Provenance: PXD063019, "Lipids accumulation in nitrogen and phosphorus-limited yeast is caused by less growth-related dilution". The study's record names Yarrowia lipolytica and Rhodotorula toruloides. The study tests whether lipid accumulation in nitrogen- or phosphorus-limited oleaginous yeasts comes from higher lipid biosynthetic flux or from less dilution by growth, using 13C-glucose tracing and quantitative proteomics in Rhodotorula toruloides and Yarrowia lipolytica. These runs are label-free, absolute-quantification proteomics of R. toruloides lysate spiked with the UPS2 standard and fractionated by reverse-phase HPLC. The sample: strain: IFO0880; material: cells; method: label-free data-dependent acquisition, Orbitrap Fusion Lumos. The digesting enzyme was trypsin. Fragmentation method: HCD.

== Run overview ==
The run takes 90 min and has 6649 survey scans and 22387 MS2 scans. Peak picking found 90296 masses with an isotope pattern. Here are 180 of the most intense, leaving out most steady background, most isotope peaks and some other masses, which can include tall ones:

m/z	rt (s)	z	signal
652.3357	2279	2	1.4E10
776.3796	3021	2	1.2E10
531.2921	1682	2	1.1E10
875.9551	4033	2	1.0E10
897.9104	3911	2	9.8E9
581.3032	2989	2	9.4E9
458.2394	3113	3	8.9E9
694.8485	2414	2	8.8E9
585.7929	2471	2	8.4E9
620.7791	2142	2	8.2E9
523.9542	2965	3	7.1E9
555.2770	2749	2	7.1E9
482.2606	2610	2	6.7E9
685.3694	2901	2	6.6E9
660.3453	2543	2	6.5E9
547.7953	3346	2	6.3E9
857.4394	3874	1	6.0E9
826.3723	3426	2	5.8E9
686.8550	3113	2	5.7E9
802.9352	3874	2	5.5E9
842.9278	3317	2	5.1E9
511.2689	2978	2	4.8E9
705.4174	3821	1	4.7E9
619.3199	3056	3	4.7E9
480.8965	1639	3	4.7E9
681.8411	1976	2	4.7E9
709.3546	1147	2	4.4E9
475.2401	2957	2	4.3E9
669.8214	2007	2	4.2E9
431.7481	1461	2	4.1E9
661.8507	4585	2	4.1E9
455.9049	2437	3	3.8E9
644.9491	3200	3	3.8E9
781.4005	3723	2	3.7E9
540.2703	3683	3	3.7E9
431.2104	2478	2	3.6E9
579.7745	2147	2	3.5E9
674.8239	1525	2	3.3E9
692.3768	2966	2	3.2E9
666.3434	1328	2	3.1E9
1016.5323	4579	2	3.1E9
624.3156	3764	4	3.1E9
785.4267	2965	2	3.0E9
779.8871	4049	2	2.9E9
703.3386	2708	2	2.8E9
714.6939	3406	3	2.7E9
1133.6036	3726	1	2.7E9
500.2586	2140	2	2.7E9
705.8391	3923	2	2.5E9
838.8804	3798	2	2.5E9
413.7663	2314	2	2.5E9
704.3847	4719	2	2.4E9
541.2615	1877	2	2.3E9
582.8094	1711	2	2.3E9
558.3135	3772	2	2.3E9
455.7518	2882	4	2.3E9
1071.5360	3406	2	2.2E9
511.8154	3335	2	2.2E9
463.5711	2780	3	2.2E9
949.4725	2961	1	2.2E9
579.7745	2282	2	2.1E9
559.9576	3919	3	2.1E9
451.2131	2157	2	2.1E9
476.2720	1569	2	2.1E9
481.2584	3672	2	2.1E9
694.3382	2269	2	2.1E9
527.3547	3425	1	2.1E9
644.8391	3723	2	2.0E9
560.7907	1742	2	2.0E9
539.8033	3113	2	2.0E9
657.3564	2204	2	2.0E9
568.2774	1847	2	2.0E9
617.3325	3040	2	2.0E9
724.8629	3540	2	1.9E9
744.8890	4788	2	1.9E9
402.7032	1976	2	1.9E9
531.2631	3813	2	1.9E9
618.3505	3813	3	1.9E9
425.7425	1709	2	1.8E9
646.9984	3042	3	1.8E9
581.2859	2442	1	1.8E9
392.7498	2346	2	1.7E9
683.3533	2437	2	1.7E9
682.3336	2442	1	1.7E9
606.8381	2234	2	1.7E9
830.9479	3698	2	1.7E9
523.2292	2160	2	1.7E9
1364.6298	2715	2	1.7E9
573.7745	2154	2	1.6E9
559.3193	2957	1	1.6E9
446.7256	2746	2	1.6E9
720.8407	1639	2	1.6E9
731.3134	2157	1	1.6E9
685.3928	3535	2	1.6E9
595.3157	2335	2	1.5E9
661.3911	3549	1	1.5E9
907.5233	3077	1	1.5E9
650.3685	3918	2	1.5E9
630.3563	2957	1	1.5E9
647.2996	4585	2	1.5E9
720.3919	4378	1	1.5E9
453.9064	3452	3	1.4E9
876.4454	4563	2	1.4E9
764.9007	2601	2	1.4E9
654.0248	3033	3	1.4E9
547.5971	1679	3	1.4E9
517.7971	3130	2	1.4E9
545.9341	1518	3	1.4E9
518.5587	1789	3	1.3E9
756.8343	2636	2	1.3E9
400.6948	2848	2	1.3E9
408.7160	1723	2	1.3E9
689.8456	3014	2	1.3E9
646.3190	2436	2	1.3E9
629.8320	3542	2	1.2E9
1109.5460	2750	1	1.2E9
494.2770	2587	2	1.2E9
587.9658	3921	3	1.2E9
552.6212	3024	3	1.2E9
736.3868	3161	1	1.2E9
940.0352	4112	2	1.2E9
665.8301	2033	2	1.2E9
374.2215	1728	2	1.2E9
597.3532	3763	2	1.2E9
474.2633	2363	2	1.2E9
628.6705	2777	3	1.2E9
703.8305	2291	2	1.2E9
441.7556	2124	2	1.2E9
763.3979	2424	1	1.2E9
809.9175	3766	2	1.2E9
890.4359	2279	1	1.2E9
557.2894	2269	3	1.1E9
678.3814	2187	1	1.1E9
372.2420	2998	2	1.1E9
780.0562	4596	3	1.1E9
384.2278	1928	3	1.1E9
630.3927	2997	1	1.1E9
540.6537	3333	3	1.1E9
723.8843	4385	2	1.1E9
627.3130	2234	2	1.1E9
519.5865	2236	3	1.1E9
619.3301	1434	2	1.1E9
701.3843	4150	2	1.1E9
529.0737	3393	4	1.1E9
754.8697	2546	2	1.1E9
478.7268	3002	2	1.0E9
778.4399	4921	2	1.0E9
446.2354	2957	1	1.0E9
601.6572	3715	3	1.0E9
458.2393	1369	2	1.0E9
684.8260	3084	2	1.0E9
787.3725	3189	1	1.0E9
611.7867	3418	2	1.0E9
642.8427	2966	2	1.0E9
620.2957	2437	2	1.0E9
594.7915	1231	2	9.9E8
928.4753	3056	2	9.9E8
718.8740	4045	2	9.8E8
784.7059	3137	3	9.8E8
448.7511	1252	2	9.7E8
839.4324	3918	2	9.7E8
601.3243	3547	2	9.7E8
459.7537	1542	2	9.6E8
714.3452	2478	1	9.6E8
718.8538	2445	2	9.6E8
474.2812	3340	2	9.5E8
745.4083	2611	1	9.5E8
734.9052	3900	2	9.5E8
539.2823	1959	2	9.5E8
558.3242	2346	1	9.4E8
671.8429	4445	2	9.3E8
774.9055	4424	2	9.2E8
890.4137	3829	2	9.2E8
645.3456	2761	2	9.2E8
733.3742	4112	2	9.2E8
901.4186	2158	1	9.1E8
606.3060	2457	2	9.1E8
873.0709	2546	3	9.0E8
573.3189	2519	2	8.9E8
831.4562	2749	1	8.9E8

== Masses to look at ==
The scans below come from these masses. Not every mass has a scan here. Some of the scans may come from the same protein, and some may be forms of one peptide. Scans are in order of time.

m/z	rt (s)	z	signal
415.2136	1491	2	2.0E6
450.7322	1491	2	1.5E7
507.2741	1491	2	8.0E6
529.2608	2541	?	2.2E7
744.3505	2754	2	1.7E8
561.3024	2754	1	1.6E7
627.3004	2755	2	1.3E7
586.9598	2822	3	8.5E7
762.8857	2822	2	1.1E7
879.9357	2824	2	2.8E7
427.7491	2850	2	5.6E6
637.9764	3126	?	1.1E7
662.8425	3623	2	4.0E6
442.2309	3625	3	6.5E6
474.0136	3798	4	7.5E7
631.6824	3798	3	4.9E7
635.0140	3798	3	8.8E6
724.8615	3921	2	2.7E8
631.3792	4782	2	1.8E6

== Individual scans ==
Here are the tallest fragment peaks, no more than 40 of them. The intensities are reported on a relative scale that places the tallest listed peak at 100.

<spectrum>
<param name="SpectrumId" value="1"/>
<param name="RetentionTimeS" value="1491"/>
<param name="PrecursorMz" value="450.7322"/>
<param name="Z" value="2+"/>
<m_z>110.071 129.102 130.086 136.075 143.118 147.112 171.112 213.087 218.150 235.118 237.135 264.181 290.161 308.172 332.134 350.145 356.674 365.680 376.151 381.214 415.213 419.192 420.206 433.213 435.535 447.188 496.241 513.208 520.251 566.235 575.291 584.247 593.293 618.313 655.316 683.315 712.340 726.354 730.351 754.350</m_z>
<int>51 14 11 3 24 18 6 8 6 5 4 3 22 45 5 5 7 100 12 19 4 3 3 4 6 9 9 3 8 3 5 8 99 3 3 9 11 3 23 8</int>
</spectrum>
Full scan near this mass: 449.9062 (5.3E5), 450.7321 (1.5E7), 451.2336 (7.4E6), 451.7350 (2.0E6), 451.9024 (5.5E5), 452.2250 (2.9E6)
Leading candidate: AVHPDYAK
Confidence: 0.99
From: RNA cytidine acetyltransferase (FGENESH: predicted gene_15.219, A0A0K3CQU4)
Fragment annotation:
y6++: 365.680
y5+: 593.293
immonium H: 110.071
b3+: 308.172
a2+: 143.118
y6+: 730.351
b3-H2O+: 290.161
y3+: 381.214
y1+: 147.112
y1-H2O+: 129.102
int. PDY: 376.151
y6-H2O+: 712.340
y1-NH3+: 130.086
int. PDYA: 447.188
y4+: 496.241
b6+: 683.315
b7+: 754.350
int. PD: 213.087
b5+: 520.251
y6-H2O++: 356.674
y2+: 218.150
b2+: 171.112
int. HP: 235.118
int. HPD: 350.145
y7++: 415.213
int. VH: 237.135
int. HPDY: 513.208
a6+: 655.316
a7+: 726.354
immonium Y: 136.075

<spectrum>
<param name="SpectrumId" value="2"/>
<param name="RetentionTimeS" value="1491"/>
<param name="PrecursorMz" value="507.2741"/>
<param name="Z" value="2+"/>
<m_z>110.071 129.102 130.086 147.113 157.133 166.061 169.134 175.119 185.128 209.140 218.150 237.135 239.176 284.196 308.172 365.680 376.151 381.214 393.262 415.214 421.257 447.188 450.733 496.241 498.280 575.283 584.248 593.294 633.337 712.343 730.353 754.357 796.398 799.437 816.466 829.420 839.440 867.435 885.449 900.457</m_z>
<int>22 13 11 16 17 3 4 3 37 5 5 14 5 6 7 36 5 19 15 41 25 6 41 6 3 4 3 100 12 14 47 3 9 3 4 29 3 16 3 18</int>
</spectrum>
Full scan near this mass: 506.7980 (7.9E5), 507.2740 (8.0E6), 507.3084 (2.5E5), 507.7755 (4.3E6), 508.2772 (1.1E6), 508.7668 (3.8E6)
Against scan 1, the neutral mass is about 113.08 Da heavier. The two peak together, so the shorter may have broken off the longer in the ion source. The peaks in common include scan 1's y1+, y2+, y3+, y4+, y5+, y6+, y6++ and y7++. Moved by the same mass: scan 1's b2+ to 284.196 (b3+ here), b3+ to 421.257 (b4+ here), b5+ to 633.337 (b6+ here), b6+ to 796.398 (b7+ here), b7+ to 867.435 (b8+ here).
Leading candidate: IAVHPDYAK
Confidence: 0.99
From: RNA cytidine acetyltransferase (FGENESH: predicted gene_15.219, A0A0K3CQU4)
Fragment annotation:
y5+: 593.294
y6+: 730.353
y8++: 450.733
y7++: 415.214
b2+: 185.128
y6++: 365.680
y7+: 829.420
b4+: 421.257
immonium H: 110.071
y3+: 381.214
y8+: 900.457
a2+: 157.133
b8+: 867.435
y1+: 147.113
a4+: 393.262
y6-H2O+: 712.343
int. VH: 237.135
y1-H2O+: 129.102
b6+: 633.337
y1-NH3+: 130.086
b7+: 796.398
int. AVH: 308.172
y4+: 496.241
int. PDYA: 447.188
b3+: 284.196
int. PDY: 376.151
int. VH-CO: 209.140
y2+: 218.150
y5-H2O+: 575.283
a8+: 839.440

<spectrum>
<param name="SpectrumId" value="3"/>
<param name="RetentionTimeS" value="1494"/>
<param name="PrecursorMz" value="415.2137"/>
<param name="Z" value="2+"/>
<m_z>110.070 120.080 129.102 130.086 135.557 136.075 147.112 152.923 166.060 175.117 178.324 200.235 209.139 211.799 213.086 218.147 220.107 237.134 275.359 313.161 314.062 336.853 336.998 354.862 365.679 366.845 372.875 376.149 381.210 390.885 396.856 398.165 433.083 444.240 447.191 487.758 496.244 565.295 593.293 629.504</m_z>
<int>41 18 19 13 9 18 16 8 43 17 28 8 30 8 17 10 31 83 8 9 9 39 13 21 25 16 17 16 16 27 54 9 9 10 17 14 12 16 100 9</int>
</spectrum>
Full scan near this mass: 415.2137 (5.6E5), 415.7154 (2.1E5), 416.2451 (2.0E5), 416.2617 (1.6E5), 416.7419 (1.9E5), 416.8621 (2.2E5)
Relative to scan 1, the neutral mass is about 71.04 Da lighter. The two peak together, so the shorter may have broken off the longer in the ion source. The peaks in common include scan 1's y1+, y2+, y3+, y4+, y5+ and y6++. Moved by the same mass: scan 1's b3+ to 237.134 (b2+ here).
Leading candidate: VHPDYAK
Confidence: 0.99
From: RNA cytidine acetyltransferase (FGENESH: predicted gene_15.219, A0A0K3CQU4)
Fragment annotation:
y5+: 593.293
b2+: 237.134
immonium H: 110.070
a2+: 209.139
y6++: 365.679
y1-H2O+: 129.102
immonium Y: 136.075
int. PD: 213.086
y3+: 381.210
int. PDY: 376.149
y1+: 147.112
y1-NH3+: 130.086
y4+: 496.244
y2+: 218.147

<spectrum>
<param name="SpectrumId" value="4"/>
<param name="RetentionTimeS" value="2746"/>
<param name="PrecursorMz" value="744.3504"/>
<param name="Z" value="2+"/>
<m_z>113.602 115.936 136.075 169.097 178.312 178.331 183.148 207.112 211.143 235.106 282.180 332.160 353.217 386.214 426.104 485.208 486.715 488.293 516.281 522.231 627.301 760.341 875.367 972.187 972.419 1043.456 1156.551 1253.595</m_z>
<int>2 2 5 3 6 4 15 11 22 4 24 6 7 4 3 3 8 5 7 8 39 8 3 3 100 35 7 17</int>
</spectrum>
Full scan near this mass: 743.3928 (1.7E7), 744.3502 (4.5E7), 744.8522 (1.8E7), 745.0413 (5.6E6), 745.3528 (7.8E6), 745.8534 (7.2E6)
Leading candidate: AYPLAPDENMPNR
Confidence: 0.99
From: Translation initiation factor eIF2B subunit epsilon (FGENESH: predicted gene_17.104, A0A0K3CS94)
Fragment annotation:
y8+: 972.419
y11++: 627.301
y9+: 1043.456
int. PLA: 282.180
int. PL: 211.143
y11+: 1253.595
int. PL-CO: 183.148
a2+: 207.112
y8++: 486.715
y6+: 760.341
y9++: 522.231
y10+: 1156.551
b5+: 516.281
b3+: 332.160
immonium Y: 136.075
y3+: 386.214
b2+: 235.106
y7+: 875.367
int. AP: 169.097

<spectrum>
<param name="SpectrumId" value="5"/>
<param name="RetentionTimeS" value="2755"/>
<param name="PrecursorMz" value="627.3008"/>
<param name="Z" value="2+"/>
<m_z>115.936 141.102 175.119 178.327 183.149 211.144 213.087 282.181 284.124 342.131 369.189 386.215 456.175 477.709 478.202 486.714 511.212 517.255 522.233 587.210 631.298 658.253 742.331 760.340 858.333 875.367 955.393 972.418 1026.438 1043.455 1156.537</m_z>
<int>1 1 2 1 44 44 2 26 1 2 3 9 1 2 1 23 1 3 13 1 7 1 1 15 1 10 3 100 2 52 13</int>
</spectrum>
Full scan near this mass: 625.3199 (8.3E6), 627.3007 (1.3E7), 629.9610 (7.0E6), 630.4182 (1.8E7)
Against scan 4, this peptide measures about 234.10 Da lighter. The two peak together, so the shorter may have broken off the longer in the ion source. The peaks in common include scan 4's y3+, y6+, y7+, y8+, y8++, y9+, y9++ and y10+. Shifted by that mass: scan 4's b5+ to 282.181 (b3+ here).
Leading candidate: PLAPDENMPNR
Confidence: 0.99
From: Translation initiation factor eIF2B subunit epsilon (FGENESH: predicted gene_17.104, A0A0K3CS94)
Fragment annotation:
y8+: 972.418
y9+: 1043.455
b2+: 211.144
a2+: 183.149
b3+: 282.181
y8++: 486.714
y6+: 760.340
y10+: 1156.537
y9++: 522.233
y7+: 875.367
y3+: 386.215
y5+: 631.298
y4+: 517.255
y3-NH3+: 369.189
y8-NH3+: 955.393
y1+: 175.119
int. PDE: 342.131
int. PD: 213.087
y9-NH3+: 1026.438
y8-H2O++: 477.709
int. PDENM: 587.210
int. PDEN: 456.175
y7-NH3+: 858.333
int. APD: 284.124
y8-NH3++: 478.202
y6-H2O+: 742.331

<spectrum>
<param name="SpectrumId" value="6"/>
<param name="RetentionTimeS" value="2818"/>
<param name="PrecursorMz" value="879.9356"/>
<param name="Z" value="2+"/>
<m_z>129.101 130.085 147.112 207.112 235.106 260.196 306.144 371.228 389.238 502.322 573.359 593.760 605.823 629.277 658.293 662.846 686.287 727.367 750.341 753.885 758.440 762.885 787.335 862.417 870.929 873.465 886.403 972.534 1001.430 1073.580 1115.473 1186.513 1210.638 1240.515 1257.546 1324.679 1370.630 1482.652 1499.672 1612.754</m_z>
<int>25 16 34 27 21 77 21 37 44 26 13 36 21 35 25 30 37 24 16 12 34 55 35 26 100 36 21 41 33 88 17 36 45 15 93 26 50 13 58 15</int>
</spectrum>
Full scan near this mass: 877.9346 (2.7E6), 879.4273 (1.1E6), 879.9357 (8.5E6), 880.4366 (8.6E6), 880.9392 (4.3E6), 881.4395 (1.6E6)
Leading candidate: SFAENHTVDNAAIELK
Confidence: 0.99
From: Translation initiation factor eIF2B subunit epsilon (FGENESH: predicted gene_17.104, A0A0K3CS94)
Fragment annotation:
precursor-H2O++: 870.929
b12+: 1257.546
y10+: 1073.580
y2+: 260.196
b14+: 1499.672
y14++: 762.885
b13+: 1370.630
y11+: 1210.638
y3+: 389.238
y9+: 972.534
b6+: 686.287
y3-H2O+: 371.228
b11+: 1186.513
y8+: 873.465
b11++: 593.760
b7+: 787.335
b12++: 629.277
y1+: 147.112
y7+: 758.440
b9+: 1001.430
y12++: 662.846
a2+: 207.112
y4+: 502.322
y12+: 1324.679
a6+: 658.293
y1-H2O+: 129.101
y13++: 727.367
b2+: 235.106
y11++: 605.823
b3+: 306.144
b8+: 886.403
b10+: 1115.473
y1-NH3+: 130.085
b14++: 750.341
b15+: 1612.754
b12-NH3+: 1240.515
y5+: 573.359
b14-NH3+: 1482.652
y14-H2O++: 753.885

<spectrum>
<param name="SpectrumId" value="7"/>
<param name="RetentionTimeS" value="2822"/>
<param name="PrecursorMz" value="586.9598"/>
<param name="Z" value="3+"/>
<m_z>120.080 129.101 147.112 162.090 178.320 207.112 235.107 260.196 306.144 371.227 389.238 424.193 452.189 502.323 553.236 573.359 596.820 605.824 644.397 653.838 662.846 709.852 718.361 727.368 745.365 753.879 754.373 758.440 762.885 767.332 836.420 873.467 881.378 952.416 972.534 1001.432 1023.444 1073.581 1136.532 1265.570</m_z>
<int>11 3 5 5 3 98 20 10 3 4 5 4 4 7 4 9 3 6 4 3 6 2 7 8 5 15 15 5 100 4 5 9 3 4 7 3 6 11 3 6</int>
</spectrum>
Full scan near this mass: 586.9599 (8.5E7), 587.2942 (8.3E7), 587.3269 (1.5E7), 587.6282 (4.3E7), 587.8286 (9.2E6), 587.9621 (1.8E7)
Same neutral mass as scan 6, in a different charge state and at about the same time. The peaks in common include scan 6's y7+, y8+, y9+, y10+, y11++, y12++, y13++ and y14++.
Leading candidate: SFAENHTVDNAAIELK
Confidence: 0.99
From: Translation initiation factor eIF2B subunit epsilon (FGENESH: predicted gene_17.104, A0A0K3CS94)
Fragment annotation:
y14++: 762.885
a2+: 207.112
b2+: 235.107
y14-NH3++: 754.373
y14-H2O++: 753.879
immonium F: 120.080
y10+: 1073.581
y2+: 260.196
y8+: 873.467
y5+: 573.359
y13++: 727.368
y9+: 972.534
y4+: 502.323
y13-H2O++: 718.361
y12++: 662.846
y11++: 605.824
y15++: 836.420
y3+: 389.238
y1+: 147.112
y7+: 758.440
int. AENH: 452.189
y6+: 644.397
y3-H2O+: 371.227
y1-H2O+: 129.101
b3+: 306.144
y12-H2O++: 653.838
b9+: 1001.432
y11-H2O++: 596.820

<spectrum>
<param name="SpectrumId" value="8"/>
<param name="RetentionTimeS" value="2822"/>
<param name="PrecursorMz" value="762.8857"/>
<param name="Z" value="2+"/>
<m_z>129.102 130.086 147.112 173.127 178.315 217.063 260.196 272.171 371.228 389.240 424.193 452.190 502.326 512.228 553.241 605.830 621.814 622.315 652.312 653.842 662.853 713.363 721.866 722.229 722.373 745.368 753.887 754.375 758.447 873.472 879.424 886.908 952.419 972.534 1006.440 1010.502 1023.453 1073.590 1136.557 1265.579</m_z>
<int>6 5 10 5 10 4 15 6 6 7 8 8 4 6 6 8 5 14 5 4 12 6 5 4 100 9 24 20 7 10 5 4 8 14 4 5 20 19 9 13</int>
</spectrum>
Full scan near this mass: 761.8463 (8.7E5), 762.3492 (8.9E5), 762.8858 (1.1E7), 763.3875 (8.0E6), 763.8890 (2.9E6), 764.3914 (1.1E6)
Compared with scan 6, the neutral mass is about 234.10 Da lighter. The peaks in common include that scan's y3+, y4+, y7+, y8+, y9+, y10+, y11++ and y12++. Moved by the same mass: scan 6's b6+ to 452.190 (b4+ here), b7+ to 553.241 (b5+ here), b8+ to 652.312 (b6+ here), b11+ to 952.419 (b9+ here), b12+ to 1023.453 (b10+ here).
Leading candidate: AENHTVDNAAIELK
Confidence: 0.99
From: Translation initiation factor eIF2B subunit epsilon (FGENESH: predicted gene_17.104, A0A0K3CS94)
Fragment annotation:
precursor-H2O++: 753.887
b10+: 1023.453
precursor-NH3++: 754.375
y10+: 1073.590
y2+: 260.196
y9+: 972.534
b12+: 1265.579
y12++: 662.853
y1+: 147.112
y8+: 873.472
y11++: 605.830
a4+: 424.193
b9+: 952.419
b4+: 452.190
y3+: 389.240
y7+: 758.447
b10++: 512.228
y1-H2O+: 129.102
y3-H2O+: 371.228
b5+: 553.241
y1-NH3+: 130.086
b6+: 652.312
y12-H2O++: 653.842
y4+: 502.326
b10-NH3+: 1006.440

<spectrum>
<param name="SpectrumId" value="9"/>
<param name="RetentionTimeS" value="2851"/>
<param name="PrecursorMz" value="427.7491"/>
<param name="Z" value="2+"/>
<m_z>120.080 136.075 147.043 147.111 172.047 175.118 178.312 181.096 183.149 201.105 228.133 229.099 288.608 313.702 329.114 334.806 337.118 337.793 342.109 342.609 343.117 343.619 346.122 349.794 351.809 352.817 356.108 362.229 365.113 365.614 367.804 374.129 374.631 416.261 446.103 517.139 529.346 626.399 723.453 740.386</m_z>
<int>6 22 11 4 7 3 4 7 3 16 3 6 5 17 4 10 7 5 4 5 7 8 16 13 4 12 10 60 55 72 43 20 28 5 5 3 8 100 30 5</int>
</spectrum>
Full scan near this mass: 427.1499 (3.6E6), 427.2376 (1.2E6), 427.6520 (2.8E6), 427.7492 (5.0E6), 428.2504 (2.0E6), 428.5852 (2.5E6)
Leading candidate: MPPLLQR
Confidence: 0.99
From: RNA cytidine acetyltransferase (FGENESH: predicted gene_15.219, A0A0K3CQU4)
Fragment annotation:
y5+: 626.399
y6++: 362.229
y6+: 723.453
y5++: 313.702
a2+: 201.105
y4+: 529.346
b2+: 229.099
y3+: 416.261
y1+: 175.118

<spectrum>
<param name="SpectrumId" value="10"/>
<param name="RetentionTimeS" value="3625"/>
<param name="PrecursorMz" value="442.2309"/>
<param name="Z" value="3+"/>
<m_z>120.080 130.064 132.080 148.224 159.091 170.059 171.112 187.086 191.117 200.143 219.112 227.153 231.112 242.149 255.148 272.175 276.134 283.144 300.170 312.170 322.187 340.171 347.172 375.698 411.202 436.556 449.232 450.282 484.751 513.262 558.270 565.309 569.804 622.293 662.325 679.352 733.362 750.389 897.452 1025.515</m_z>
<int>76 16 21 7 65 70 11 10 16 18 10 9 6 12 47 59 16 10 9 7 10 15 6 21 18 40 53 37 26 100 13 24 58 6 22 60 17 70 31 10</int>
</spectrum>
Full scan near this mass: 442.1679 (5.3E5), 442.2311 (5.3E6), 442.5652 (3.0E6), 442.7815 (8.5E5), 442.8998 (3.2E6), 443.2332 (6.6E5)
Leading candidate: WLGAFANDFRK
Confidence: 0.99
From: RNA cytidine acetyltransferase (FGENESH: predicted gene_15.219, A0A0K3CQU4)
Fragment annotation:
y9++: 513.262
immonium F: 120.080
y6+: 750.389
immonium W: 159.091
y5+: 679.352
a2+: 272.175
y10++: 569.804
y7++: 449.232
precursor-NH3+++: 436.556
y3+: 450.282
y7+: 897.452
y8++: 484.751
y4+: 565.309
y5-NH3+: 662.325
y6++: 375.698
y6-NH3+: 733.362
int. AF-CO: 191.117
int. GAF: 276.134
int. LGA: 242.149
int. LG: 171.112
y9+: 1025.515
int. AF: 219.112
b2+: 300.170
int. GAFA: 347.172

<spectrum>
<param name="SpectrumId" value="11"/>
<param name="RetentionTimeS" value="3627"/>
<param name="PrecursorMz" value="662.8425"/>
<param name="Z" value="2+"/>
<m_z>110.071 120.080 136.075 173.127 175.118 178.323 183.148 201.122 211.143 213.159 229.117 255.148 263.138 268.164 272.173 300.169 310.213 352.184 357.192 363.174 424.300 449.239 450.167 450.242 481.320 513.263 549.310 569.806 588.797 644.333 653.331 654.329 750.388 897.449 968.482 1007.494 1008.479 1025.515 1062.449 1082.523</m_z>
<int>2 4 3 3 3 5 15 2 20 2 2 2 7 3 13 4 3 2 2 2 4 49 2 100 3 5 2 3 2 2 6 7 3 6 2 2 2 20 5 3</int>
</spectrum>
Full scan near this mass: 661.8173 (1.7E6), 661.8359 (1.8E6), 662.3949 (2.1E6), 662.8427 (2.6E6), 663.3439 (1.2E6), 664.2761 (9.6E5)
The same neutral mass as scan 10, at another charge and at about the same time. Shared peaks include that scan's b2+, y6+, y7+, y7++, y9+, y9++ and y10++.
Leading candidate: WLGAFANDFRK
Confidence: 0.98
From: RNA cytidine acetyltransferase (FGENESH: predicted gene_15.219, A0A0K3CQU4)
Fragment annotation:
y7++: 449.239
y9+: 1025.515
a2+: 272.173
precursor-NH3++: 654.329
y7+: 897.449
y9++: 513.263
b2+: 300.169
immonium F: 120.080
y10++: 569.806
y6+: 750.388
y9-H2O+: 1007.494
y9-NH3+: 1008.479
y8+: 968.482
b3+: 357.192

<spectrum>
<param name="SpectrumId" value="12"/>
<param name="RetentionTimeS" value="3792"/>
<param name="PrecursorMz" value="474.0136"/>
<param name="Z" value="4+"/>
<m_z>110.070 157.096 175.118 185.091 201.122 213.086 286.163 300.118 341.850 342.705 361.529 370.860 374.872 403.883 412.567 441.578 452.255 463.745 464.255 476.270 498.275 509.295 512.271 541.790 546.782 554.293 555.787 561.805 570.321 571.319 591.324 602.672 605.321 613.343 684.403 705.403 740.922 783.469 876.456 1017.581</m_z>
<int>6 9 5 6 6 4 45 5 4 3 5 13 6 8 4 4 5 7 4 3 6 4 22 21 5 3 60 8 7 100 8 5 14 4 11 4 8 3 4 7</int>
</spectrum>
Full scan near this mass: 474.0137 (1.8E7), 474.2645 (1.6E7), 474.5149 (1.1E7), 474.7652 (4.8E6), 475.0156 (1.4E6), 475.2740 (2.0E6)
Leading candidate: SPDLAALHAPHVLPGIER
Confidence: 0.99
From: BY PROTMAP: gi|472586193|gb|EMS23721.1| elongation factor 3 [Rhodosporidium toruloides NP11] gi|647397721|emb|CDR40957.1| RHTO0S05e09714g1_1 [Rhodosporidium toruloides] (FGENESH: predicted gene_12.262, A0A0K3CSR9)
Fragment annotation:
y5+: 571.319
b11++: 555.787
y5++: 286.163
b12++: 605.321
b11+++: 370.860
y6+: 684.403
a2+: 157.096
b12+++: 403.883
y14++: 740.922
y16+++: 570.321
y9+: 1017.581
immonium H: 110.070
b2+: 185.091
b3+: 300.118
y17+++: 602.672
b11-H2O++: 546.782
y8-NH3++: 452.255
y1+: 175.118
y13++: 705.403
b13+++: 441.578
y11++: 613.343
b9+: 876.456
y9++: 509.295
int. PD: 213.086
y7+: 783.469
y5-NH3+: 554.293
y6++: 342.705

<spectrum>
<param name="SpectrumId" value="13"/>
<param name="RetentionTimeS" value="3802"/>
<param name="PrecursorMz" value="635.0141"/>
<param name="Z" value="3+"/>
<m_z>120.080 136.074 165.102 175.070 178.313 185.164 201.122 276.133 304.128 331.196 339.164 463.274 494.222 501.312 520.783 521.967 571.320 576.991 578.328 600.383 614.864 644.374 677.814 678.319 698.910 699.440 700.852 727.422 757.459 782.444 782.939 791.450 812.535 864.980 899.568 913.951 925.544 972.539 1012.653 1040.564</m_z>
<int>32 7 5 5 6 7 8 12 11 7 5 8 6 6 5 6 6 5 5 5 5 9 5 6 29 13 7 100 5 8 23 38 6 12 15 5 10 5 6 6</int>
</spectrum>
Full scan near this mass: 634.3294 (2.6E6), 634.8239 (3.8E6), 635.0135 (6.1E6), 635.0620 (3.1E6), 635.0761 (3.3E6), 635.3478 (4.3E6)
Leading candidate: SSFQGPASEISIVVRPTK
Confidence: 0.99
From: Translation initiation factor eIF2B subunit epsilon (FGENESH: predicted gene_17.104, A0A0K3CS94)
Fragment annotation:
y14++: 727.422
y15++: 791.450
immonium F: 120.080
y13++: 698.910
y15-NH3++: 782.939
y8+: 899.568
y6+: 699.440
y16++: 864.980
int. FQ: 276.133
b3-H2O+: 304.128
int. IS: 201.122
y15-H2O++: 782.444
y4+: 501.312
y9+: 1012.653
y7+: 812.535
y11++: 614.864
y5+: 600.383
b2+: 175.070
y16+++: 576.991

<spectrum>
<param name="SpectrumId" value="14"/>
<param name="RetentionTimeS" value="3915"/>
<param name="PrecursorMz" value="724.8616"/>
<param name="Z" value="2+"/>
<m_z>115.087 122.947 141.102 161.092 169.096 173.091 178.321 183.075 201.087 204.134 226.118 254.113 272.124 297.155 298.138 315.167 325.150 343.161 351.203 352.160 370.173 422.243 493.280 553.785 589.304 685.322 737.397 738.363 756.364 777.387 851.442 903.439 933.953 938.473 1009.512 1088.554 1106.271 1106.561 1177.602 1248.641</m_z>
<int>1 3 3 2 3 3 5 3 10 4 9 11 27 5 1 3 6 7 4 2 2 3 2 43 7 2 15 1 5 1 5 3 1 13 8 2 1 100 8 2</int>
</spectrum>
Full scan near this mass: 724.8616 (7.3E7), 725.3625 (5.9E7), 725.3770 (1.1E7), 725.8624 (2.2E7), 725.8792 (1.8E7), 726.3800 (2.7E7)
Leading candidate: EAAAPASNPFAAFGK
Confidence: 0.99
From: Uncharacterized protein (FGENESH: predicted gene_5.73, A0A0K3CDJ5)
Fragment annotation:
y11+: 1106.561
y11++: 553.785
b3+: 272.124
y7+: 737.397
y9+: 938.473
b3-H2O+: 254.113
b2+: 201.087
y12+: 1177.602
y10+: 1009.512
y12++: 589.304
b4+: 343.161
b4-H2O+: 325.150
y8+: 851.442
y2+: 204.134
y3+: 351.203
a4+: 315.167
int. AP: 169.096
a2+: 173.091
int. AP-CO: 141.102
b2-H2O+: 183.075
y4+: 422.243
y13+: 1248.641
y5+: 493.280
int. PASN: 370.173
y11-H2O+: 1088.554

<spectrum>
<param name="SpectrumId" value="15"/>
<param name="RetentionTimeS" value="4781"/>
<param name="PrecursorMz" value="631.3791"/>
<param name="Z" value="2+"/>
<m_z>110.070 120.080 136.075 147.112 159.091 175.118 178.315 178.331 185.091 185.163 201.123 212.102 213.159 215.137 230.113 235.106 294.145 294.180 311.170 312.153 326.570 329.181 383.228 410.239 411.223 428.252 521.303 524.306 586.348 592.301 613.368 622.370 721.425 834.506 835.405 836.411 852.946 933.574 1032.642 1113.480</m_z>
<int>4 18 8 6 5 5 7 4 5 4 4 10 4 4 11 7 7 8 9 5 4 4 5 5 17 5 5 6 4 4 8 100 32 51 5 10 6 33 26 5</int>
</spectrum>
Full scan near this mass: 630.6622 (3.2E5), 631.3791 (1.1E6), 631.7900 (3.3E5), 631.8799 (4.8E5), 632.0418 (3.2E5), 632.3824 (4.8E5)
Leading candidate: QTVVLVTNLFK
Confidence: 0.99
From: BY PROTMAP: gi|472586193|gb|EMS23721.1| elongation factor 3 [Rhodosporidium toruloides NP11] gi|647397721|emb|CDR40957.1| RHTO0S05e09714g1_1 [Rhodosporidium toruloides] (FGENESH: predicted gene_12.262, A0A0K3CSR9)
Fragment annotation:
precursor-H2O++: 622.370
y7+: 834.506
y8+: 933.574
y6+: 721.425
y9+: 1032.642
immonium F: 120.080
b4-NH3+: 411.223
b2+: 230.113
b2-H2O+: 212.102
b3-H2O+: 311.170
y2+: 294.180
b5-NH3+: 524.306
y1+: 147.112
y4+: 521.303
b4+: 428.252
b4-H2O+: 410.239
b3-NH3+: 312.153
int. VL-CO: 185.163
int. TV: 201.123
b3+: 329.181
int. VL: 213.159

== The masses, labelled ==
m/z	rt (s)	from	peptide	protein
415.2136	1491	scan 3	VHPDYAK	RNA cytidine acetyltransferase (A0A0K3CQU4)
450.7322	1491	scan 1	AVHPDYAK	RNA cytidine acetyltransferase (A0A0K3CQU4)
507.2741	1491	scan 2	IAVHPDYAK	RNA cytidine acetyltransferase (A0A0K3CQU4)
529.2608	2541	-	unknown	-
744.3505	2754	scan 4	AYPLAPDENMPNR	Translation initiation factor eIF2B subunit epsilon (A0A0K3CS94)
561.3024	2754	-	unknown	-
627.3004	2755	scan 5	PLAPDENMPNR	Translation initiation factor eIF2B subunit epsilon (A0A0K3CS94)
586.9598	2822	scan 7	SFAENHTVDNAAIELK	Translation initiation factor eIF2B subunit epsilon (A0A0K3CS94)
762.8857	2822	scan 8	AENHTVDNAAIELK	Translation initiation factor eIF2B subunit epsilon (A0A0K3CS94)
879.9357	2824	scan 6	SFAENHTVDNAAIELK	Translation initiation factor eIF2B subunit epsilon (A0A0K3CS94)
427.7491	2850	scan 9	MPPLLQR	RNA cytidine acetyltransferase (A0A0K3CQU4)
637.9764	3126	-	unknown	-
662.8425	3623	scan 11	WLGAFANDFRK	RNA cytidine acetyltransferase (A0A0K3CQU4)
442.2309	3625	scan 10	WLGAFANDFRK	RNA cytidine acetyltransferase (A0A0K3CQU4)
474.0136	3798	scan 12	SPDLAALHAPHVLPGIER	BY PROTMAP: gi|472586193|gb|EMS23721.1| elongation factor 3 [Rhodosporidium toruloides NP11] gi|647397721|emb|CDR40957.1| RHTO0S05e09714g1_1 [Rhodosporidium toruloides] (A0A0K3CSR9)
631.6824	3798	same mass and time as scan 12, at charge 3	SPDLAALHAPHVLPGIER	BY PROTMAP: gi|472586193|gb|EMS23721.1| elongation factor 3 [Rhodosporidium toruloides NP11] gi|647397721|emb|CDR40957.1| RHTO0S05e09714g1_1 [Rhodosporidium toruloides] (A0A0K3CSR9)
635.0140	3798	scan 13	SSFQGPASEISIVVRPTK	Translation initiation factor eIF2B subunit epsilon (A0A0K3CS94)
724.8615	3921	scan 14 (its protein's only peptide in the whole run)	EAAAPASNPFAAFGK	Uncharacterized protein (A0A0K3CDJ5) (rests on one peptide)
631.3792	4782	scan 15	QTVVLVTNLFK	BY PROTMAP: gi|472586193|gb|EMS23721.1| elongation factor 3 [Rhodosporidium toruloides NP11] gi|647397721|emb|CDR40957.1| RHTO0S05e09714g1_1 [Rhodosporidium toruloides] (A0A0K3CSR9)

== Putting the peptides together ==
- Scans 1, 2, 3, 9, 10 and 11: 5 peptides of RNA cytidine acetyltransferase (FGENESH: predicted gene_15.219, A0A0K3CQU4). These scans cover residues 670-678, 737-743 and 808-818 of its 1103 residues.
- Scans 4, 5, 6, 7, 8 and 13: 5 peptides of Translation initiation factor eIF2B subunit epsilon (FGENESH: predicted gene_17.104, A0A0K3CS94). These scans cover residues 99-116, 319-331 and 579-594 of its 729 residues.
- Scans 12 and 15: 2 peptides of BY PROTMAP: gi|472586193|gb|EMS23721.1| elongation factor 3 [Rhodosporidium toruloides NP11] gi|647397721|emb|CDR40957.1| RHTO0S05e09714g1_1 [Rhodosporidium toruloides] (FGENESH: predicted gene_12.262, A0A0K3CSR9). These scans cover residues 273-283 and 287-304 of its 1117 residues.